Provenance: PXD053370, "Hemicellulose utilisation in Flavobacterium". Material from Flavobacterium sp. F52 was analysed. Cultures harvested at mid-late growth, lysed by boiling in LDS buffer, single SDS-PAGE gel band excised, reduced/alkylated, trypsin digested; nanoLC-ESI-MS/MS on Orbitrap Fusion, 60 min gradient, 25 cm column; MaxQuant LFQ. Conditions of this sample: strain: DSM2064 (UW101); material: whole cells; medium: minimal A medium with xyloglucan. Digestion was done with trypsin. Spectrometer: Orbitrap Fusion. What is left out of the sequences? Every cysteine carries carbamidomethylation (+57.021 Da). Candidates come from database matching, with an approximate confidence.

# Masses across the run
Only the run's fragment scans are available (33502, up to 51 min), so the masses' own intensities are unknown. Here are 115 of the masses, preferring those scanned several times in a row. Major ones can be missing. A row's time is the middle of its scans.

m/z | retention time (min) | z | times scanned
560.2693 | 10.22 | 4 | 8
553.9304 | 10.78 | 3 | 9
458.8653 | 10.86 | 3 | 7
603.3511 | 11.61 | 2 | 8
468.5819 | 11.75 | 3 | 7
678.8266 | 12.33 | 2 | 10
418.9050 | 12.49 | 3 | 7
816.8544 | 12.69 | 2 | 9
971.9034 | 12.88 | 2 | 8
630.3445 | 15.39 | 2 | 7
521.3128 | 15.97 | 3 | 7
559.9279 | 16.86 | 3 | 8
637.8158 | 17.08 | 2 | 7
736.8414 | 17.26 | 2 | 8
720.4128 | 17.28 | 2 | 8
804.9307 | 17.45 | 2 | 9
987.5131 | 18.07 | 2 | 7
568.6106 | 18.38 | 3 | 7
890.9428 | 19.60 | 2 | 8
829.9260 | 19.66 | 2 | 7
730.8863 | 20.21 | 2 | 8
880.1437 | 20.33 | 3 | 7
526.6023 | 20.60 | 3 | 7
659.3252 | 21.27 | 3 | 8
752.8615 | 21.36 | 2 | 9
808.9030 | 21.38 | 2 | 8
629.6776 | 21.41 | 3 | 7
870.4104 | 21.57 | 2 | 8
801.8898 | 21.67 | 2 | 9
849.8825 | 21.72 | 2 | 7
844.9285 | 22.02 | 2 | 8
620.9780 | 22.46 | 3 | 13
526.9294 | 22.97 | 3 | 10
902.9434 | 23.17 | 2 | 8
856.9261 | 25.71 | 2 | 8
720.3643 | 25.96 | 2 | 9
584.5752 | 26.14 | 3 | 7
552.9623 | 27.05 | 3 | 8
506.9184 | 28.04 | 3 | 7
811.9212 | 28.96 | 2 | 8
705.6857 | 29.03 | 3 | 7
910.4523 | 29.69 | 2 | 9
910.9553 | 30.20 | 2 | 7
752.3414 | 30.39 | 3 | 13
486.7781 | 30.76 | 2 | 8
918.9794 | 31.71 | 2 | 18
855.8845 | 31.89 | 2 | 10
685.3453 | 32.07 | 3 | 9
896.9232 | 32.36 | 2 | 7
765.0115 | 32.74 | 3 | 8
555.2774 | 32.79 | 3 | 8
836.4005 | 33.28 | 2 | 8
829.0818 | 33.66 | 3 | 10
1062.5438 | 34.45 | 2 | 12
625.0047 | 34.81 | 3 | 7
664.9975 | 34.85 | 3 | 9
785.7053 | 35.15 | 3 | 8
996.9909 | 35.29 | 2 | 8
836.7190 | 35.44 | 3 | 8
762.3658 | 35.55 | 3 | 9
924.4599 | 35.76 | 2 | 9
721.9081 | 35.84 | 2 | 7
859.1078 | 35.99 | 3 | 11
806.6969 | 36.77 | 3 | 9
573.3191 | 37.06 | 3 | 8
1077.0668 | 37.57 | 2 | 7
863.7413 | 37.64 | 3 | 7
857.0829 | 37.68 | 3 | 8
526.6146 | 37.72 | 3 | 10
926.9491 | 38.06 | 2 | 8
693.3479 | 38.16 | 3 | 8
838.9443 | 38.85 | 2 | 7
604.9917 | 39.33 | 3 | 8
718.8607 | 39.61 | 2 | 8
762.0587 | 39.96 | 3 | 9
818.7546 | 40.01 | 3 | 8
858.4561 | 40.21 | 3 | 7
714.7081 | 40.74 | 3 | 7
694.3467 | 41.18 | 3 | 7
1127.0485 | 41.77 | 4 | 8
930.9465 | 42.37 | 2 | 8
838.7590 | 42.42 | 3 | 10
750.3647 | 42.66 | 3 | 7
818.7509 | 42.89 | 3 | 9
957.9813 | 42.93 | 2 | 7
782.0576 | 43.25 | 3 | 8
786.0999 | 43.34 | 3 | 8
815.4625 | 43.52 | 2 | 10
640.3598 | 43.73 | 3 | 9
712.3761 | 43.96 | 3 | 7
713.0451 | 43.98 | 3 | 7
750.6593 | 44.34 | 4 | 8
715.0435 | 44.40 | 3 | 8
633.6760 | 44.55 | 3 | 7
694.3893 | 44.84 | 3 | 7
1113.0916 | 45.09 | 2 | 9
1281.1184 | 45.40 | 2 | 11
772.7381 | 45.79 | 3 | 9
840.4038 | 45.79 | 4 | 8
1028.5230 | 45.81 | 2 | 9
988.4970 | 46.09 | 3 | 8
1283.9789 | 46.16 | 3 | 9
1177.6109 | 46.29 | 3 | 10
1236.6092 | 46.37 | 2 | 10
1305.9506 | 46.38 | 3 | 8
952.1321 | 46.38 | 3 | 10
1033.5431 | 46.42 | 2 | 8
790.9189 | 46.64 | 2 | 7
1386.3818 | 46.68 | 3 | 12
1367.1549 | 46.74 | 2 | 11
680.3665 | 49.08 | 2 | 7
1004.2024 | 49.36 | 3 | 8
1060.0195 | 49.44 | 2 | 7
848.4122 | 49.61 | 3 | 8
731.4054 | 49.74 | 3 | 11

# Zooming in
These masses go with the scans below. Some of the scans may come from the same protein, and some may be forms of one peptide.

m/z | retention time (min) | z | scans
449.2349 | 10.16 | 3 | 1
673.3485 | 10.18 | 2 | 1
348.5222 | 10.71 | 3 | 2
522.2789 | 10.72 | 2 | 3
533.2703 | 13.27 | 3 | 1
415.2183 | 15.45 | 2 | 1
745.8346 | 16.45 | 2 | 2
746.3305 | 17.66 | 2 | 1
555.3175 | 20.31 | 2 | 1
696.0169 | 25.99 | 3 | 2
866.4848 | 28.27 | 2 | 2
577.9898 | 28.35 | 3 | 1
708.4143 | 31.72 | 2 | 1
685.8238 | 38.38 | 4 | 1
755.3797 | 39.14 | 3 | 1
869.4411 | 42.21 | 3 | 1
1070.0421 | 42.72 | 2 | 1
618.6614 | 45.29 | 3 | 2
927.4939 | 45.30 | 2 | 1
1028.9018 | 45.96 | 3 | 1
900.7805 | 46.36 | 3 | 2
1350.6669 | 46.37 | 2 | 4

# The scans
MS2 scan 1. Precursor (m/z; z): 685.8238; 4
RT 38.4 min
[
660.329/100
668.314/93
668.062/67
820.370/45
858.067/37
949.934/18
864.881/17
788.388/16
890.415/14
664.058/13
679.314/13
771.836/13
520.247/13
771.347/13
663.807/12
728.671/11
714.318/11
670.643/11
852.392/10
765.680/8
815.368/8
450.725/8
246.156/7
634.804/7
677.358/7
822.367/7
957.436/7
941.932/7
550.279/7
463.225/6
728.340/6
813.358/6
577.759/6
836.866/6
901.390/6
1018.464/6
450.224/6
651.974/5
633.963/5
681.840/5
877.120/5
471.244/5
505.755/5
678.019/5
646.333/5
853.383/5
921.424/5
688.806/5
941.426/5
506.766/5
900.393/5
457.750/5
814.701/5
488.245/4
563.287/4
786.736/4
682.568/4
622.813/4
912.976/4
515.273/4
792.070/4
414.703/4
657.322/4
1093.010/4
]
Best match: APLFEFHGLSVDCIDNHQPSTEAR
Reliability: very strong
From: Protein translocase subunit SecA (secA, A0AAC9GIV4, Flavobacterium anhuiense)
Peak annotations:
660.329: y6
668.314: y23⁴⁺ 13C
668.062: y23⁴⁺
820.370: y21³⁺
858.067: y22³⁺
949.934: y17²⁺
864.881: y15²⁺
788.388: y7
890.415: y23³⁺
679.314: y18³⁺
771.836: y13²⁺
520.247: y9²⁺
771.347: y20³⁺
728.671: y19³⁺ 13C
714.318: y12²⁺
246.156: y2
941.932: y17-NH3²⁺ 13C
550.279: b10²⁺
463.225: y8²⁺
728.340: y19³⁺
577.759: y10²⁺
1018.464: y18²⁺
450.224: b8²⁺
921.424: y16²⁺
941.426: y17-NH3²⁺
506.766: b9²⁺
657.322: b12²⁺

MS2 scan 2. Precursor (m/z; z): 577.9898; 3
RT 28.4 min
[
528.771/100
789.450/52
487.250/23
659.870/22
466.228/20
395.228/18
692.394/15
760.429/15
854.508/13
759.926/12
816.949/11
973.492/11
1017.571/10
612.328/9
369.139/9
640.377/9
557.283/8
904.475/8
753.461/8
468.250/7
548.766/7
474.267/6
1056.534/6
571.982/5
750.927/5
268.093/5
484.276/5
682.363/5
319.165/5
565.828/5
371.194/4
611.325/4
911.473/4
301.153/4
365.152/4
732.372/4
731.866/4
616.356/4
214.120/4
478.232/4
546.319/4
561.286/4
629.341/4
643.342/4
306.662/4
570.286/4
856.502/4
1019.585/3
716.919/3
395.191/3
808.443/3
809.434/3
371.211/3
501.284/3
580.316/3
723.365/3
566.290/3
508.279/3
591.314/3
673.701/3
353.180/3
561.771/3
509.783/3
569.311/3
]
Best match: VNSISTIYTLDIHKK
Reliability: very strong
Peak annotations:
659.870: y11²⁺
760.429: y13²⁺ 13C
854.508: y7
759.926: y13²⁺
816.949: y14²⁺
1017.571: y8
640.377: y5
753.461: y6
571.982: parent-H2O³⁺
750.927: y13-H2O²⁺
565.828: y9²⁺
301.153: b3
616.356: y10²⁺
214.120: b2
808.443: y14-NH3²⁺

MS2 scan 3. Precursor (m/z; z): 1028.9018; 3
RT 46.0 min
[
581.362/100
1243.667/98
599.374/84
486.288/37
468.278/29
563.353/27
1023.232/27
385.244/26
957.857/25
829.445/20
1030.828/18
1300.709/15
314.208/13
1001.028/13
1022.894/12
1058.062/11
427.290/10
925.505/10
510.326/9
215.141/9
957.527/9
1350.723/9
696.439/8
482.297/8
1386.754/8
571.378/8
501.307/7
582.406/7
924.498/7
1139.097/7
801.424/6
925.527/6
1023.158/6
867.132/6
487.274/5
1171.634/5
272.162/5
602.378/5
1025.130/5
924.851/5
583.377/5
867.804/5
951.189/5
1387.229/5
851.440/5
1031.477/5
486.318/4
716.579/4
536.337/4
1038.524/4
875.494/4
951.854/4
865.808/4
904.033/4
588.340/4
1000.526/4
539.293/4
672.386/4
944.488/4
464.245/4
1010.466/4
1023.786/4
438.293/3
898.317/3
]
Best match: TLVATLPLYLNALTGN(+0.98)GVHLVTVNDYLAK
Reliability: very weak
Lower-ranked matches: TLVATLPLYLNALTGNGVHLVTVN(+0.98)DYLAK - very weak
Localization is not certain.
From: Protein translocase subunit SecA (secA, A0AAC9GIV4, Flavobacterium anhuiense), if the peptide is right
Peak annotations for the leading candidate:
581.362: b6-H2O
1243.667: y23²⁺
599.374: b6
486.288: b5
468.278: b5-H2O
1023.232: parent-NH3³⁺
385.244: b4
957.857: y27³⁺ 13C
314.208: b3
1022.894: parent-H2O³⁺
215.141: b2
957.527: y27³⁺
1350.723: y25²⁺
696.439: b7
571.378: a6
924.498: y26³⁺
272.162: int VAT
851.440: y16²⁺
1000.526: y19²⁺

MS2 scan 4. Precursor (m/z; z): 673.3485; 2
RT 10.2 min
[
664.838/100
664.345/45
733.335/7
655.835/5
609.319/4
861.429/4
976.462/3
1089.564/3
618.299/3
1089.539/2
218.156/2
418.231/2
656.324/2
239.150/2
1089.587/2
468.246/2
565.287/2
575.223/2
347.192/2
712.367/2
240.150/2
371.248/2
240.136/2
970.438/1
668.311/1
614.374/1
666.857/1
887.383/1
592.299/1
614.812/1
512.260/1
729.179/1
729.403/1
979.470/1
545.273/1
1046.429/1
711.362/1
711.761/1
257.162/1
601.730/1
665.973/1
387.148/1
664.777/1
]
Best match: QKLDKDAEAEAK
Reliability: very strong
From: Protein translocase subunit SecA (secA, A0AAC9GIV4, Flavobacterium anhuiense)
Peak annotations:
664.838: parent-NH3²⁺
664.345: parent-H2O²⁺
733.335: y7
609.319: y11²⁺
861.429: y8
976.462: y9
618.299: y6
1089.539: y10
418.231: y4
239.150: b2-H2O
468.246: b4-NH3
347.192: y3
240.136: b2-NH3
545.273: y10²⁺
711.362: b6-NH3
257.162: b2
387.148: int DAEA

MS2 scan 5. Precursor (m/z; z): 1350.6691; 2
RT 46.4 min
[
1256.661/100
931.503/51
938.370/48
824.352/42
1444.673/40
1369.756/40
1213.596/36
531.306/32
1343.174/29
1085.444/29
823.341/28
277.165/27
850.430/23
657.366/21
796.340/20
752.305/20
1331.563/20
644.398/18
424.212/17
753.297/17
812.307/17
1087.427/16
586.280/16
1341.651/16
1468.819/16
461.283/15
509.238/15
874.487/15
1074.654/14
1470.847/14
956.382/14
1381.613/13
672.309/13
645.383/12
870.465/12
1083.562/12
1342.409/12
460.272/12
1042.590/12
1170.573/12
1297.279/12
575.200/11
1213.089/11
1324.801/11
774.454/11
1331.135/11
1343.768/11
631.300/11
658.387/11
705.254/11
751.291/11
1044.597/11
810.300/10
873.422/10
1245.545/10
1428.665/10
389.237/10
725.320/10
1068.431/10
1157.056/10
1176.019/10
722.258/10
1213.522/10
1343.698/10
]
Best match: YLSGDTDADFFVLPDIGTEIAAIEK
Reliability: very strong
From: Protein translocase subunit SecA (secA, A0AAC9GIV4, Flavobacterium anhuiense)
Peak annotations:
1256.661: y12
931.503: y9
938.370: b9
1444.673: b13
1369.756: y13
531.306: y5
1085.444: b10
823.341: b8
752.305: b7
1331.563: b12
644.398: y6
1341.651: parent-H2O²⁺
1468.819: y14
509.238: int DFFV
874.487: y8
460.272: y4
1044.597: y10
389.237: y3

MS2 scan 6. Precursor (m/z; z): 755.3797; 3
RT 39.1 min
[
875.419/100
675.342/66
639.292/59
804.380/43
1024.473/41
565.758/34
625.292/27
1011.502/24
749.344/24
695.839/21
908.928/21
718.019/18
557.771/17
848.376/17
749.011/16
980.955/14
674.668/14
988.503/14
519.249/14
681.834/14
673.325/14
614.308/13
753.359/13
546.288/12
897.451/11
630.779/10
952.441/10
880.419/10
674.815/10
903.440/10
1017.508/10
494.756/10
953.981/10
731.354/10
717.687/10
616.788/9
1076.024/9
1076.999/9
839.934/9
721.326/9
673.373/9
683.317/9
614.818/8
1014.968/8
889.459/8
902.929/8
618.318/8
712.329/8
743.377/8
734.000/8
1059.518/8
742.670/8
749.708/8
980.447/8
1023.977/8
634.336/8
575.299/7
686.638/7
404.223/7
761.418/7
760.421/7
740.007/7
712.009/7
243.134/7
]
Best match: IEDIDKREDIYDAIDALEK
Reliability: very strong
From: Protein translocase subunit SecA (secA, A0AAC9GIV4, Flavobacterium anhuiense)
Peak annotations:
1011.502: y17²⁺
695.839: b11²⁺
718.019: y18³⁺ 13C
557.771: b9²⁺
674.668: y17³⁺
614.308: b10²⁺
753.359: b12²⁺
897.451: y15²⁺
953.981: y16²⁺
717.687: y18³⁺
1076.024: y18²⁺
839.934: y14²⁺
902.929: b15²⁺
1059.518: b18²⁺
749.708: parent-NH3³⁺
575.299: y5
243.134: b2

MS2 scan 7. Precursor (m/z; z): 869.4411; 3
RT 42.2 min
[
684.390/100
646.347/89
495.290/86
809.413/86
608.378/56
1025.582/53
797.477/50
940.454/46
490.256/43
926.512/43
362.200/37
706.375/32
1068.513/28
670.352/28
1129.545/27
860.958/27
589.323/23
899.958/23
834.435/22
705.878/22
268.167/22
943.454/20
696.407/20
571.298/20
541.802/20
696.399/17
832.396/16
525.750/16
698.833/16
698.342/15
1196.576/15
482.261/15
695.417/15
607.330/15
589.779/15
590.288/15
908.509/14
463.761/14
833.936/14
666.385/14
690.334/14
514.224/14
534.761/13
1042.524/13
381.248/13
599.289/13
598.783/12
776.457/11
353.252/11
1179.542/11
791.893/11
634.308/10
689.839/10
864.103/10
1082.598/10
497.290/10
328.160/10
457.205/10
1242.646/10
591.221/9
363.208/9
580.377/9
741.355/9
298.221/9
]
Best match: TPSTIALLEVGEQAQQMYGVQSQK
Reliability: very strong
Peak annotations:
684.390: b7
646.347: y6
809.413: y7
1025.582: b10
797.477: b8
940.454: y8
490.256: y4
926.512: b9
362.200: y3
1068.513: y9
589.323: y5
571.298: b6
832.396: y15-NH3²⁺
525.750: y9-H2O²⁺
698.342: y12²⁺
1196.576: y10
482.261: b5-H2O
589.779: y10-H2O²⁺
590.288: y10-NH3²⁺
908.509: b9-H2O
666.385: b7-H2O
534.761: y9²⁺
599.289: y10²⁺ 13C
598.783: y10²⁺
1179.542: y10-NH3
634.308: y11²⁺
1082.598: b11
328.160: int QAQ
457.205: int EQAQ

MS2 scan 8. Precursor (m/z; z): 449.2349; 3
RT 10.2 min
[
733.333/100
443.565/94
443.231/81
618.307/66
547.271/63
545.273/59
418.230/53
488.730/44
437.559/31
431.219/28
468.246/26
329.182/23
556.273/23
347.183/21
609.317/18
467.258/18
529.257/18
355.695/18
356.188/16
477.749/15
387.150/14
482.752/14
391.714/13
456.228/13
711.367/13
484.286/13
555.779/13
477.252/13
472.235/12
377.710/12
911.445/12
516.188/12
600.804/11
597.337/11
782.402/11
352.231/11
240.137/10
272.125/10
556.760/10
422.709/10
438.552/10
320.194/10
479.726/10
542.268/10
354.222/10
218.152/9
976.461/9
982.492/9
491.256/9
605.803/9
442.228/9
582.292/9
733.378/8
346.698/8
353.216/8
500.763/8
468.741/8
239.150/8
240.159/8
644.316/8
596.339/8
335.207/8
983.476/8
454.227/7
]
Same neutral mass as scan 4, in a different charge state and at about the same time. Recurring here: that scan's y4, y6, y7, y9, y10²⁺ and y11²⁺.
Best match: QKLDKDAEAEAK
Reliability: very strong
From: Protein translocase subunit SecA (secA, A0AAC9GIV4, Flavobacterium anhuiense)
Peak annotations:
733.333: y7
443.565: parent-NH3³⁺
443.231: parent-H2O³⁺
618.307: y6
547.271: y5
545.273: y10²⁺
418.230: y4
488.730: y9²⁺
431.219: y8²⁺
468.246: b4-NH3
329.182: y3-H2O
556.273: b10-NH3²⁺
609.317: y11²⁺
467.258: b4-H2O
529.257: y5-H2O
355.695: b6-H2O²⁺
356.188: b6-NH3²⁺
387.150: int DAEA
456.228: b8-NH3²⁺
711.367: b6-NH3
555.779: b10-H2O²⁺
472.235: int LDKD
911.445: b8-NH3
600.804: y11-NH3²⁺
782.402: b7-NH3
352.231: b3-H2O
240.137: b2-NH3
272.125: int AEA
422.709: y8-NH3²⁺
479.726: y9-H2O²⁺
218.152: y2
976.461: y9
982.492: b9-NH3
491.256: b9-H2O²⁺
353.216: b3-NH3
239.150: b2-H2O
596.339: b5-NH3

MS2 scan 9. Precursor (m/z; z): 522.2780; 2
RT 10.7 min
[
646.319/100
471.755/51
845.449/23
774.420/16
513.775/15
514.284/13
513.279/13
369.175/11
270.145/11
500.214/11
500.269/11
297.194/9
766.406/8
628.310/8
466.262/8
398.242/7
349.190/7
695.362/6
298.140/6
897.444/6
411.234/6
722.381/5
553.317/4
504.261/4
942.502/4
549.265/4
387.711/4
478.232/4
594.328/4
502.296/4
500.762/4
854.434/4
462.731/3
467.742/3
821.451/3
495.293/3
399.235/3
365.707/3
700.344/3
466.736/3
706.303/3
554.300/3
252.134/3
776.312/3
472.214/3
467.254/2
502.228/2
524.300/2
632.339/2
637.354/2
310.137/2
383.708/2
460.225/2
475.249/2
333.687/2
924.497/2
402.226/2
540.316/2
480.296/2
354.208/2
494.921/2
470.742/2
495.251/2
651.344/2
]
Best match: TPAKPAEAMK
Reliability: very strong
Peak annotations:
646.319: y6
471.755: y9²⁺
845.449: y8
774.420: y7
513.279: parent-H2O²⁺
369.175: int PAEA
270.145: b3
500.214: int PAEAM
766.406: b8
628.310: y6-H2O
398.242: b4
349.190: y3
695.362: b7
298.140: int PAE
897.444: b9
942.502: y9
549.265: y5
387.711: y7²⁺
478.232: y4
495.293: b5
252.134: b3-H2O
383.708: b8²⁺
460.225: y4-H2O
924.497: y9-H2O

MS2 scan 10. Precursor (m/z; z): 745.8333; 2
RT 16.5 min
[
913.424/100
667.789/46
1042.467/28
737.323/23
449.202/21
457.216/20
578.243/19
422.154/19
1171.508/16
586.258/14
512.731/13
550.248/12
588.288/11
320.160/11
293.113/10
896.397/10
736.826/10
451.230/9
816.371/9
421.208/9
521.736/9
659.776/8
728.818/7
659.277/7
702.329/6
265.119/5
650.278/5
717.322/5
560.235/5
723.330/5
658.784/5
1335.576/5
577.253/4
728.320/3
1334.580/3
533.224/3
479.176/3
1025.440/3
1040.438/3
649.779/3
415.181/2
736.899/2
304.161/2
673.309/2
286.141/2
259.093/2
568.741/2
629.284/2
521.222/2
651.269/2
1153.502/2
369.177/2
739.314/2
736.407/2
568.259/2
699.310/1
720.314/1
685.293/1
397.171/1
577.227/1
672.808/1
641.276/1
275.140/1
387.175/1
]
Best match: GVYEEPNNHFER
Reliability: very strong
From: Protein translocase subunit SecA (secA, A0AAC9GIV4, Flavobacterium anhuiense)
Peak annotations:
913.424: y7
667.789: y10²⁺
1042.467: y8
737.323: parent-NH3²⁺
449.202: b4
457.216: y7²⁺
578.243: b5
422.154: int YEE
1171.508: y9
586.258: y9²⁺
512.731: y8-H2O²⁺
550.248: a5
588.288: y4
320.160: b3
293.113: int YE
896.397: y7-NH3
736.826: parent-H2O²⁺
451.230: y3
816.371: y6
421.208: a4
521.736: y8²⁺
659.776: y10-NH3²⁺ 13C
659.277: y10-NH3²⁺
702.329: y5
265.119: int YE-CO
717.322: y11²⁺
560.235: b5-H2O
658.784: b11²⁺
1335.576: y10 13C
577.253: y9-H2O²⁺
1334.580: y10
1025.440: y8-NH3
1040.438: b9
649.779: b11-H2O²⁺
304.161: y2
259.093: int EE
521.222: int VYEE
1153.502: y9-H2O
739.314: int PNNHFE

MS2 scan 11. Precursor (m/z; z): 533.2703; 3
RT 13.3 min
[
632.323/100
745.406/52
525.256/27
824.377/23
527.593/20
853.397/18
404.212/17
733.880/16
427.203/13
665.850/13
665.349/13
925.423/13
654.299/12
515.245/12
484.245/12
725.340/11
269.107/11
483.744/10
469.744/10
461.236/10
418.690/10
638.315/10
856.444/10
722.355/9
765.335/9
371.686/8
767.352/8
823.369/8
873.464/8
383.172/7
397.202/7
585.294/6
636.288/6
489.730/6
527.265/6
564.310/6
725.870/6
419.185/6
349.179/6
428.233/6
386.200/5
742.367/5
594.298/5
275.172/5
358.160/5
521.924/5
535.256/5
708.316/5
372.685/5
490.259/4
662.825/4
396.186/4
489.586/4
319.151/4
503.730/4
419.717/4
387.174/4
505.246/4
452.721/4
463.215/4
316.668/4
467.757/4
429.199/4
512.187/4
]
Best match: MHKQEAQIVEEAGK
Reliability: very strong
From: Protein translocase subunit SecA (secA, A0AAC9GIV4, Flavobacterium anhuiense)
Peak annotations:
632.323: y6
745.406: y7
525.256: b4
527.593: parent-NH3³⁺
853.397: b7
404.212: y4
733.880: y13²⁺
427.203: b7²⁺
665.850: y12²⁺ 13C
665.349: y12²⁺
654.299: b5
515.245: y5-H2O
484.245: b8²⁺ 13C
725.340: b6
269.107: b2
483.744: b8²⁺
418.690: b7-NH3²⁺
856.444: y8-NH3
873.464: y8
397.202: b3
636.288: b5-H2O
527.265: parent-H2O³⁺
428.233: y8-H2O²⁺
386.200: y4-H2O
275.172: y3
358.160: int VEE
708.316: b6-NH3
489.586: y13³⁺
316.668: y6²⁺
429.199: int VEEA

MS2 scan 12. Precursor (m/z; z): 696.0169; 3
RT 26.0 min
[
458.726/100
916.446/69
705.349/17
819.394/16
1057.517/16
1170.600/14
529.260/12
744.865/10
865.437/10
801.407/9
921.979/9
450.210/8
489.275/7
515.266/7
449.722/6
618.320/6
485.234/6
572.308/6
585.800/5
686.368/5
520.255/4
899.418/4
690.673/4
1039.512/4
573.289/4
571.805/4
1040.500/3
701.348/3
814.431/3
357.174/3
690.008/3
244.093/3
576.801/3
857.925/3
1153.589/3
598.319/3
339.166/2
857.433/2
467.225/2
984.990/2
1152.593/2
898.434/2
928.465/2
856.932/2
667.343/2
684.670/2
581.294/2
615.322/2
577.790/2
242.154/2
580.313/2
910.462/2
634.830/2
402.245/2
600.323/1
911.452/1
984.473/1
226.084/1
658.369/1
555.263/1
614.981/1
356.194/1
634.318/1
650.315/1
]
Best match: ENLQLSKDEIPNSESLNR
Reliability: weak
Lower-ranked matches: ENLQLSKDEIPNSESINR - weak
The sequence fits with Ile and with Leu.
From: Protein translocase subunit SecA (secA, A0AAC9GIV4, Flavobacterium anhuiense)
Peak annotations for the leading candidate:
458.726: y8²⁺
916.446: y8
705.349: y6
819.394: y7
1057.517: b9
1170.600: b10
529.260: b9²⁺
744.865: y13²⁺
865.437: y15²⁺
801.407: y14²⁺
921.979: y16²⁺
450.210: y8-NH3²⁺
489.275: y4
515.266: y9²⁺
449.722: y8-H2O²⁺
618.320: y5
485.234: b4
585.800: b10²⁺
520.255: b9-H2O²⁺
899.418: y8-NH3
1039.512: b9-H2O
1040.500: b9-NH3
701.348: y12²⁺
357.174: b3
690.008: parent-H2O³⁺
244.093: b2
576.801: b10-H2O²⁺
1153.589: b10-H2O 13C
598.319: b5
339.166: b3-H2O
857.433: y15-NH3²⁺ 13C
467.225: b4-H2O
1152.593: b10-H2O
898.434: y8-H2O
928.465: b8
856.932: y15-NH3²⁺
667.343: b6-H2O
581.294: b5-NH3
580.313: b5-H2O
910.462: b8-H2O
402.245: y3
911.452: b8-NH3
226.084: b2-H2O
356.194: int NLQ
634.318: b11²⁺

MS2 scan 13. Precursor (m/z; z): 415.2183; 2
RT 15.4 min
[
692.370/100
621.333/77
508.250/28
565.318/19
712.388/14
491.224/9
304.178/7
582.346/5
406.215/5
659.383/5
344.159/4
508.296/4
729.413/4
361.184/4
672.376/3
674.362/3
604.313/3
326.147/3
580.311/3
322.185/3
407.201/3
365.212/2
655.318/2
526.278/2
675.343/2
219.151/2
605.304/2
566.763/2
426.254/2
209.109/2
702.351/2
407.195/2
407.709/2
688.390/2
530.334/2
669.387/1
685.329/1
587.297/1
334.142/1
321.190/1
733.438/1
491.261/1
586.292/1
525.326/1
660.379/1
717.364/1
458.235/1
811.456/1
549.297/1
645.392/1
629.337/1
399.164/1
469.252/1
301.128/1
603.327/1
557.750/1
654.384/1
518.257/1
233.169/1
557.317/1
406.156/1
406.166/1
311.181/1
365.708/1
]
Best match: HALFGER
Reliability: very strong
From: Protein translocase subunit SecA (secA, A0AAC9GIV4, Flavobacterium anhuiense)
Peak annotations:
692.370: y6
621.333: y5
508.250: y4
491.224: y4-NH3
304.178: b3-H2O
406.215: parent-H2O²⁺
344.159: y3-NH3
361.184: y3
674.362: y6-H2O
604.313: y5-NH3
322.185: b3
655.318: b6
526.278: b5
675.343: y6-NH3
469.252: b4
603.327: y5-H2O

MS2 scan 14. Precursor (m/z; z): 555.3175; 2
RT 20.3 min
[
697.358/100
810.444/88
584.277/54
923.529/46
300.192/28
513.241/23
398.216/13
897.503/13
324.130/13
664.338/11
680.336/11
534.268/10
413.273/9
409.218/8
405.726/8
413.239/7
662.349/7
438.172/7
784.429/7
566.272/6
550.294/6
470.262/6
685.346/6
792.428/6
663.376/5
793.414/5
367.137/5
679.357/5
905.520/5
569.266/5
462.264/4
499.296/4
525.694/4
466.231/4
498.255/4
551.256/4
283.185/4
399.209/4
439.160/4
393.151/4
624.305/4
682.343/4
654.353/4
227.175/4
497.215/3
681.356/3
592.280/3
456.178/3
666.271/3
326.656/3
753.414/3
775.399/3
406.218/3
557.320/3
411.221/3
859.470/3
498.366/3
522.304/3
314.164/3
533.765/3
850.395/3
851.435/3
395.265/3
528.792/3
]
Best match: SVILLADHNK
Reliability: very strong
From: Putative transcriptional regulator (NU08_3205, A0A444VW69, Flavobacterium anhuiense)
Peak annotations:
697.358: y6
810.444: y7
584.277: y5
923.529: y8
300.192: b3
513.241: y4
398.216: y3
324.130: int ADH
680.336: y6-NH3
413.273: b4
405.726: y7²⁺
413.239: int LLAD
438.172: int ADHN
566.272: y5-H2O
792.428: y7-H2O
793.414: y7-NH3
367.137: int DHN
679.357: y6-H2O
905.520: y8-H2O
462.264: y8²⁺
227.175: int IL
395.265: b4-H2O

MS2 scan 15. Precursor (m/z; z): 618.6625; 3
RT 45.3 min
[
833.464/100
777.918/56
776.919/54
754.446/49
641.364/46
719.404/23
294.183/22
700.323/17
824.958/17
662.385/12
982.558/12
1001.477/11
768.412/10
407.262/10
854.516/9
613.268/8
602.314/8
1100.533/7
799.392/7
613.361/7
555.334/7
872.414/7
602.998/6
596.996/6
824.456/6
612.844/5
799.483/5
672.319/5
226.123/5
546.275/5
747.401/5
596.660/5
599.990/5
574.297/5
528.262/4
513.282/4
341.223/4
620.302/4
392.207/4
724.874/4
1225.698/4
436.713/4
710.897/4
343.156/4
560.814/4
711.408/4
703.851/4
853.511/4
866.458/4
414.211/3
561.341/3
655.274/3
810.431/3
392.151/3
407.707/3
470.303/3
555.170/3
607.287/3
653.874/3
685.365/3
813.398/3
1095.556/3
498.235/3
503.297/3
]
Best match: GMLDNVNKEVISFLFK
Reliability: very strong
From: Protein translocase subunit SecA (secA, A0AAC9GIV4, Flavobacterium anhuiense)
Peak annotations:
833.464: y14²⁺
776.919: y13²⁺
754.446: y6
641.364: y5
719.404: y12²⁺
294.183: y2
824.958: y14-NH3²⁺
662.385: y11²⁺
982.558: y8
1001.477: b9
768.412: y13-NH3²⁺
407.262: y3
613.268: b6-NH3
1100.533: b10
872.414: b8
824.456: y14-H2O²⁺
612.844: y10²⁺
436.713: b8²⁺
710.897: y12-NH3²⁺
853.511: y7
653.874: y11-NH3²⁺

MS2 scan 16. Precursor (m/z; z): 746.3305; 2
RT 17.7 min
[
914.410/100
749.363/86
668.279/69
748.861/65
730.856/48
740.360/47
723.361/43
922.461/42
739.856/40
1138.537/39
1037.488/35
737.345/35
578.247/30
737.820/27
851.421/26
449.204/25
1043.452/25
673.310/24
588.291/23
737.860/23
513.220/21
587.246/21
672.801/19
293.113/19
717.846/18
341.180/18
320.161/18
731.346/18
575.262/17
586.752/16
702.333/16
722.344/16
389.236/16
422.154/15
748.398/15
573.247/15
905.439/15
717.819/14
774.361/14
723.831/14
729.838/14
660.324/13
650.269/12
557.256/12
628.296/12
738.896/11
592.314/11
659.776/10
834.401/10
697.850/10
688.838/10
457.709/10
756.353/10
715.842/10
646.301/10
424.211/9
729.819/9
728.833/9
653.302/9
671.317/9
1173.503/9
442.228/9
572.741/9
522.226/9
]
Relative to scan 10, this peptide measures about 0.99 Da heavier. The peaks in common include that scan's b3, b4, b5, y4 and y5. Moved by the same mass, divided by the ion's charge: scan 10's y7 to 914.410, y7²⁺ to 457.709, y8 to 1043.452, y8²⁺ to 522.226, y9²⁺ to 586.752.
Best match: GVYEEPN(+0.98)NHFER
Reliability: strong
From: Protein translocase subunit SecA (secA, A0AAC9GIV4, Flavobacterium anhuiense)
Peak annotations:
914.410: y7
668.279: y10²⁺
578.247: b5
737.820: parent-NH3²⁺
449.204: b4
1043.452: y8
588.291: y4
513.220: y8-H2O²⁺
320.161: b3
586.752: y9²⁺
702.333: y5
422.154: int YEE
717.819: y11²⁺
650.269: b11-H2O²⁺
659.776: y10-NH3²⁺
457.709: y7²⁺
522.226: y8²⁺

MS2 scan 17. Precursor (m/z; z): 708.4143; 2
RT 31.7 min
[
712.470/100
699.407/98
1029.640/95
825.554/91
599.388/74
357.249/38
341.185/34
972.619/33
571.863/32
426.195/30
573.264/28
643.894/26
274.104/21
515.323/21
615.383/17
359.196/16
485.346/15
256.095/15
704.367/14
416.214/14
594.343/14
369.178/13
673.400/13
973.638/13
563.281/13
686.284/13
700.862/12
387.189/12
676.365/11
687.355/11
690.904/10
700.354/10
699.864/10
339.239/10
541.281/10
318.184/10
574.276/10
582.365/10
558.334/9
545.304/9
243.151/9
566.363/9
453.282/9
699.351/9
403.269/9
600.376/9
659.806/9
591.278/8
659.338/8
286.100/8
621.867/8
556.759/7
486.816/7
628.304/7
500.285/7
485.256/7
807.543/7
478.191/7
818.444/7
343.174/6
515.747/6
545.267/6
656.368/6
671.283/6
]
Best match: EGSIGFIINKPLK
Reliability: very strong
From: Putative transcriptional regulator (NU08_3205, A0A444VW69, Flavobacterium anhuiense)
Peak annotations:
712.470: y6
699.407: parent-H2O²⁺
1029.640: y9
825.554: y7
599.388: y5
357.249: y3
972.619: y8
571.863: y10²⁺
426.195: b5-H2O
573.264: b6-H2O
643.894: y12²⁺
274.104: b3
515.323: y9²⁺
615.383: y11²⁺
485.346: y4
256.095: b3-H2O
704.367: b7
369.178: b4-H2O
563.281: a6
387.189: b4
676.365: a7
339.239: y3-H2O
582.365: y5-NH3
453.282: int INKP
591.278: b6
486.816: y8²⁺

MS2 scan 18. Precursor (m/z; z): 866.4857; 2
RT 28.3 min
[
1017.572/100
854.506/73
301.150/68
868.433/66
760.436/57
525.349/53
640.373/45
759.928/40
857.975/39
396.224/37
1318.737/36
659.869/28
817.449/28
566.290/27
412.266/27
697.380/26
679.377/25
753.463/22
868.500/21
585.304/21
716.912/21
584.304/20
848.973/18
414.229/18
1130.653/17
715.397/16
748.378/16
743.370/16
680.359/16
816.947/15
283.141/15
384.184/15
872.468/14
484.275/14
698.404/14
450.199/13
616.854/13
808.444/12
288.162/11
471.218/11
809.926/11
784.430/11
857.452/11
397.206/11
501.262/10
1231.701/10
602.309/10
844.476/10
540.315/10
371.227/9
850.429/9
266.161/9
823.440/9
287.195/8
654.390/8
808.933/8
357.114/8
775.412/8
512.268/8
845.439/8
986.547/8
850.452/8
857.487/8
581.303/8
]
Same neutral mass as scan 2, in a different charge state and at about the same time. Shared peaks include that scan's b3, y5, y6, y7, y8, y11²⁺, y13²⁺ and y14²⁺.
Best match: VNSISTIYTLDIHKK
Reliability: very strong
Peak annotations:
1017.572: y8
854.506: y7
301.150: b3
760.436: y13²⁺ 13C
525.349: y4
640.373: y5
759.928: y13²⁺
857.975: parent-NH3²⁺
396.224: b4-H2O
1318.737: y11
659.869: y11²⁺
817.449: y14²⁺ 13C
412.266: y3
697.380: b7-H2O
753.463: y6
584.304: b6-H2O
414.229: b4
1130.653: y9
715.397: b7
816.947: y14²⁺
283.141: b3-H2O
808.444: y14-NH3²⁺
784.430: b14-H2O²⁺
397.206: b4-NH3
501.262: b5
1231.701: y10
602.309: b6
266.161: int HK
857.487: parent-H2O²⁺

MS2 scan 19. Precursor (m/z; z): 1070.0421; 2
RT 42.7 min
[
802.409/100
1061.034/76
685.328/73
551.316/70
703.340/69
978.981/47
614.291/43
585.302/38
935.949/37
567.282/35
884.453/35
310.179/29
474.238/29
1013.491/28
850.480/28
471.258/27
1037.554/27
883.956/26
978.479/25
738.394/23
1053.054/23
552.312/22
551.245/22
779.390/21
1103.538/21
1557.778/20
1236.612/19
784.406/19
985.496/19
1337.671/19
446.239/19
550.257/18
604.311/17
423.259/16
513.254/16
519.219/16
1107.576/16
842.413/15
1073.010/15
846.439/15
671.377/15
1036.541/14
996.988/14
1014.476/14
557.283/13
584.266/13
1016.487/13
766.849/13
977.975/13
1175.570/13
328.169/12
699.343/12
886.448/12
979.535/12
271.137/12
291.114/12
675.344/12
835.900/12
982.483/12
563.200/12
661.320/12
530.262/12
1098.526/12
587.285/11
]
Best match: LAGMTGTAVTEAGELWQIYK
Reliability: very strong
From: Protein translocase subunit SecA (secA, A0AAC9GIV4, Flavobacterium anhuiense)
Peak annotations:
802.409: b9
1061.034: parent-H2O²⁺
685.328: b8-H2O
551.316: y4
703.340: b8
978.981: y18²⁺ 13C2
614.291: b7-H2O
884.453: y16²⁺ 13C
310.179: y2
474.238: b5
1013.491: y19²⁺
850.480: y6
883.956: y16²⁺
978.479: y18²⁺ 13C
1103.538: b12
1236.612: y10
784.406: b9-H2O
1337.671: y11
446.239: a5
423.259: y3
513.254: b6-H2O
1107.576: y9
1036.541: y8
1014.476: b11-H2O
977.975: y18²⁺
979.535: y7
675.344: a8

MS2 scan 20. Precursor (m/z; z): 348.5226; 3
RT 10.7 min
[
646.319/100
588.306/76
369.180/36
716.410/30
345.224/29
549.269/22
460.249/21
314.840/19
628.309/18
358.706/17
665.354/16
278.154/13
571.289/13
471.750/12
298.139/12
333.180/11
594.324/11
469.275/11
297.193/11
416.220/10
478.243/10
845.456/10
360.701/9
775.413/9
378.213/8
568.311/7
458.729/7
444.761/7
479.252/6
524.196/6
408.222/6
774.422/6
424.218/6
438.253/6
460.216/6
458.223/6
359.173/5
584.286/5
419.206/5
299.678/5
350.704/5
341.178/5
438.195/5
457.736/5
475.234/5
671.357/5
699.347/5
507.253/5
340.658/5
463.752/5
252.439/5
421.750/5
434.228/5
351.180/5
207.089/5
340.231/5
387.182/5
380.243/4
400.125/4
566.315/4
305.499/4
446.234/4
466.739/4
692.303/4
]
Same neutral mass as scan 9, in a different charge state and at about the same time. Recurring here: that scan's y5, y6, y7, y8 and y9²⁺.
Best match: TPAKPAEAMK
Reliability: very strong
Peak annotations:
646.319: y6
369.180: int PAEA
549.269: y5
314.840: y9³⁺
628.309: y6-H2O
278.154: y2
471.750: y9²⁺
298.139: int PAE
594.324: int PAKPAE
297.193: int PAK
845.456: y8
774.422: y7
460.216: y4-H2O
Further peaks fit a co-eluting peptide: ITDKQDGIR, 3+, precursor 349.19. Ions: y3 345.224, y4 460.249, y5 588.306, y6 716.410

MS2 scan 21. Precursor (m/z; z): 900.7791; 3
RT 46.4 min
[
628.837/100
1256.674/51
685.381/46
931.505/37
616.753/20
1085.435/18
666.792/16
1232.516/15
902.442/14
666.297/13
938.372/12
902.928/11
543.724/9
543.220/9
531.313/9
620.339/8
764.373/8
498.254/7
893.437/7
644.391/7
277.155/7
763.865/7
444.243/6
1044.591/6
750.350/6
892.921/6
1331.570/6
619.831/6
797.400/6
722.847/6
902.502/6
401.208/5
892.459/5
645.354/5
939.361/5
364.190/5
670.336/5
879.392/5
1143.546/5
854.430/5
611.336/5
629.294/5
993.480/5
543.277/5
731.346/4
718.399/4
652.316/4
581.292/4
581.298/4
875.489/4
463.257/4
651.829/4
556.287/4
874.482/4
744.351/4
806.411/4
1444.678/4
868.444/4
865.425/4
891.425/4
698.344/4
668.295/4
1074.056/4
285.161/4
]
The same neutral mass as scan 5, in a different charge state and at about the same time. Recurring here: scan 5's b12, b13, y5, y6, y8, y9, y10 and y12.
Best match: YLSGDTDADFFVLPDIGTEIAAIEK
Reliability: very strong
From: Protein translocase subunit SecA (secA, A0AAC9GIV4, Flavobacterium anhuiense)
Peak annotations:
628.837: y12²⁺
1256.674: y12
685.381: y13²⁺
931.505: y9
1085.435: b10
1232.516: b11
938.372: b9
531.313: y5
620.339: y12-NH3²⁺
644.391: y6
277.155: b2
1044.591: y10
1331.570: b12
619.831: y12-H2O²⁺
364.190: b3
875.489: y8 13C
874.482: y8
1444.678: b13
1074.056: y20-H2O²⁺

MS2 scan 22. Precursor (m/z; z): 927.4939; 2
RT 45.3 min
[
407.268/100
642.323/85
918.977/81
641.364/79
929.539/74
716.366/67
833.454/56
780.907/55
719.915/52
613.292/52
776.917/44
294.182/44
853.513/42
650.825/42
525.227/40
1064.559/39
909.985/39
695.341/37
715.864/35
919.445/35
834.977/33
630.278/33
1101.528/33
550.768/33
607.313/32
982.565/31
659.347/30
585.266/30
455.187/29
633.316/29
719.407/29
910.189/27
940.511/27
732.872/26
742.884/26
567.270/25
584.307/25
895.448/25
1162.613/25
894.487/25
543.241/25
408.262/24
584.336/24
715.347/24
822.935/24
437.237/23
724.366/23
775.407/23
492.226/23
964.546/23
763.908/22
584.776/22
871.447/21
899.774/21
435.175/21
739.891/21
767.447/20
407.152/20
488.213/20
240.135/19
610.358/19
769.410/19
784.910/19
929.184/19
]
The same neutral mass as scan 15, in a different charge state and at about the same time. Recurring here: that scan's y2, y3, y5, y7, y8, y12²⁺, y13²⁺ and y14²⁺.
Best match: GMLDNVNKEVISFLFK
Reliability: very strong
From: Protein translocase subunit SecA (secA, A0AAC9GIV4, Flavobacterium anhuiense)
Peak annotations:
407.268: y3
642.323: b12-NH3²⁺
918.977: parent-NH3²⁺
641.364: y5
833.454: y14²⁺
780.907: b14²⁺
776.917: y13²⁺
294.182: y2
853.513: y7
650.825: b12²⁺
715.864: b13-NH3²⁺
550.768: b10²⁺
607.313: b11²⁺
982.565: y8
719.407: y12²⁺
715.347: b13-H2O²⁺
724.366: b13²⁺
492.226: b9-H2O²⁺
964.546: y8-H2O

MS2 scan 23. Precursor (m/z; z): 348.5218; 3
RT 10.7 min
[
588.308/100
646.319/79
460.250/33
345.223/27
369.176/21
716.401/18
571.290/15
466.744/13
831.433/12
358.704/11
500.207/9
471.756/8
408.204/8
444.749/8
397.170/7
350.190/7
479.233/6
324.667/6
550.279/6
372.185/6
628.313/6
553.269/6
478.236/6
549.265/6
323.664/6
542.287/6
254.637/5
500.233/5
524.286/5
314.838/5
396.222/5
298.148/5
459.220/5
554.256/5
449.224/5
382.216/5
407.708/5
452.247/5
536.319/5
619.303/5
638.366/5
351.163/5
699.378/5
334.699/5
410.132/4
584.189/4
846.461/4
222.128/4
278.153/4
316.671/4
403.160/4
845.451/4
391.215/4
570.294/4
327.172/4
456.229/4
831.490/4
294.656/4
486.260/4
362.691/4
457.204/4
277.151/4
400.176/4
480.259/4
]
Same neutral mass as scan 9, at another charge and at about the same time. The peaks in common include that scan's y4, y5, y6, y8 and y9²⁺.
Best match: TPAKPAEAMK
Reliability: very strong
Peak annotations:
646.319: y6
369.176: int PAEA
471.756: y9²⁺
628.313: y6-H2O
478.236: y4
549.265: y5
323.664: y6²⁺
314.838: y9³⁺
449.224: b9²⁺
846.461: y8 13C
278.153: y2
403.160: int AEAM
845.451: y8
Further peaks fit a co-eluting peptide: ITDKQDGIR, 3+, precursor 349.19. Ions: y3 345.223, y4 460.250, y5 588.308, y6 716.401, y7 831.433

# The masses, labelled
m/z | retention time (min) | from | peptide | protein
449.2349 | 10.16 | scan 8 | QKLDKDAEAEAK | secA
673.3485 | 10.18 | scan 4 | QKLDKDAEAEAK | secA
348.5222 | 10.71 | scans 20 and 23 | TPAKPAEAMK | -
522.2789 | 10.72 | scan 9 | TPAKPAEAMK | -
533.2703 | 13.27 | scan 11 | MHKQEAQIVEEAGK | secA
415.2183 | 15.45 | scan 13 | HALFGER | secA
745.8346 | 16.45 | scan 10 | GVYEEPNNHFER | secA
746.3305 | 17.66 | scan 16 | GVYEEPN(+0.98)NHFER | secA
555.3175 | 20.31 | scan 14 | SVILLADHNK | Putative transcriptional regulator (A0A444VW69)
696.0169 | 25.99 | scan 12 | ENLQLSKDEIPNSESLNR (I or L uncertain) | secA
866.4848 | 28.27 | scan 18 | VNSISTIYTLDIHKK | -
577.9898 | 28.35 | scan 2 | VNSISTIYTLDIHKK | -
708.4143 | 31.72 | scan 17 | EGSIGFIINKPLK | Putative transcriptional regulator (A0A444VW69)
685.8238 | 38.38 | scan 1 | APLFEFHGLSVDCIDNHQPSTEAR | secA
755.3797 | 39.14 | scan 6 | IEDIDKREDIYDAIDALEK | secA
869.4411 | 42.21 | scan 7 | TPSTIALLEVGEQAQQMYGVQSQK | -
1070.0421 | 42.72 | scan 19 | LAGMTGTAVTEAGELWQIYK | secA
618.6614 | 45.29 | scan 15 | GMLDNVNKEVISFLFK | secA
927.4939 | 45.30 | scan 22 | GMLDNVNKEVISFLFK | secA
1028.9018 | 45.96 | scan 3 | TLVATLPLYLNALTGN(+0.98)GVHLVTVNDYLAK (only a guess) | secA, if the peptide is right
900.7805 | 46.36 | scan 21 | YLSGDTDADFFVLPDIGTEIAAIEK | secA
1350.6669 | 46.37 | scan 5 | YLSGDTDADFFVLPDIGTEIAAIEK | secA

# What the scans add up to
- Scans 1, 4, 5, 6, 8, 10, 11, 12, 13, 15, 16, 19, 21 and 22: 10 peptides of Protein translocase subunit SecA (secA, A0AAC9GIV4, Flavobacterium anhuiense). These scans cover residues 77-95, 234-257, 437-473, 567-586, 663-676, 816-822, 907-918, 1002-1017 and 1039-1056 of its 1114 residues. Scan 3 may belong here too.
- Scans 14 and 17: 2 peptides of Putative transcriptional regulator (NU08_3205, A0A444VW69, Flavobacterium anhuiense). These scans cover residues 27-49 of its 186 residues.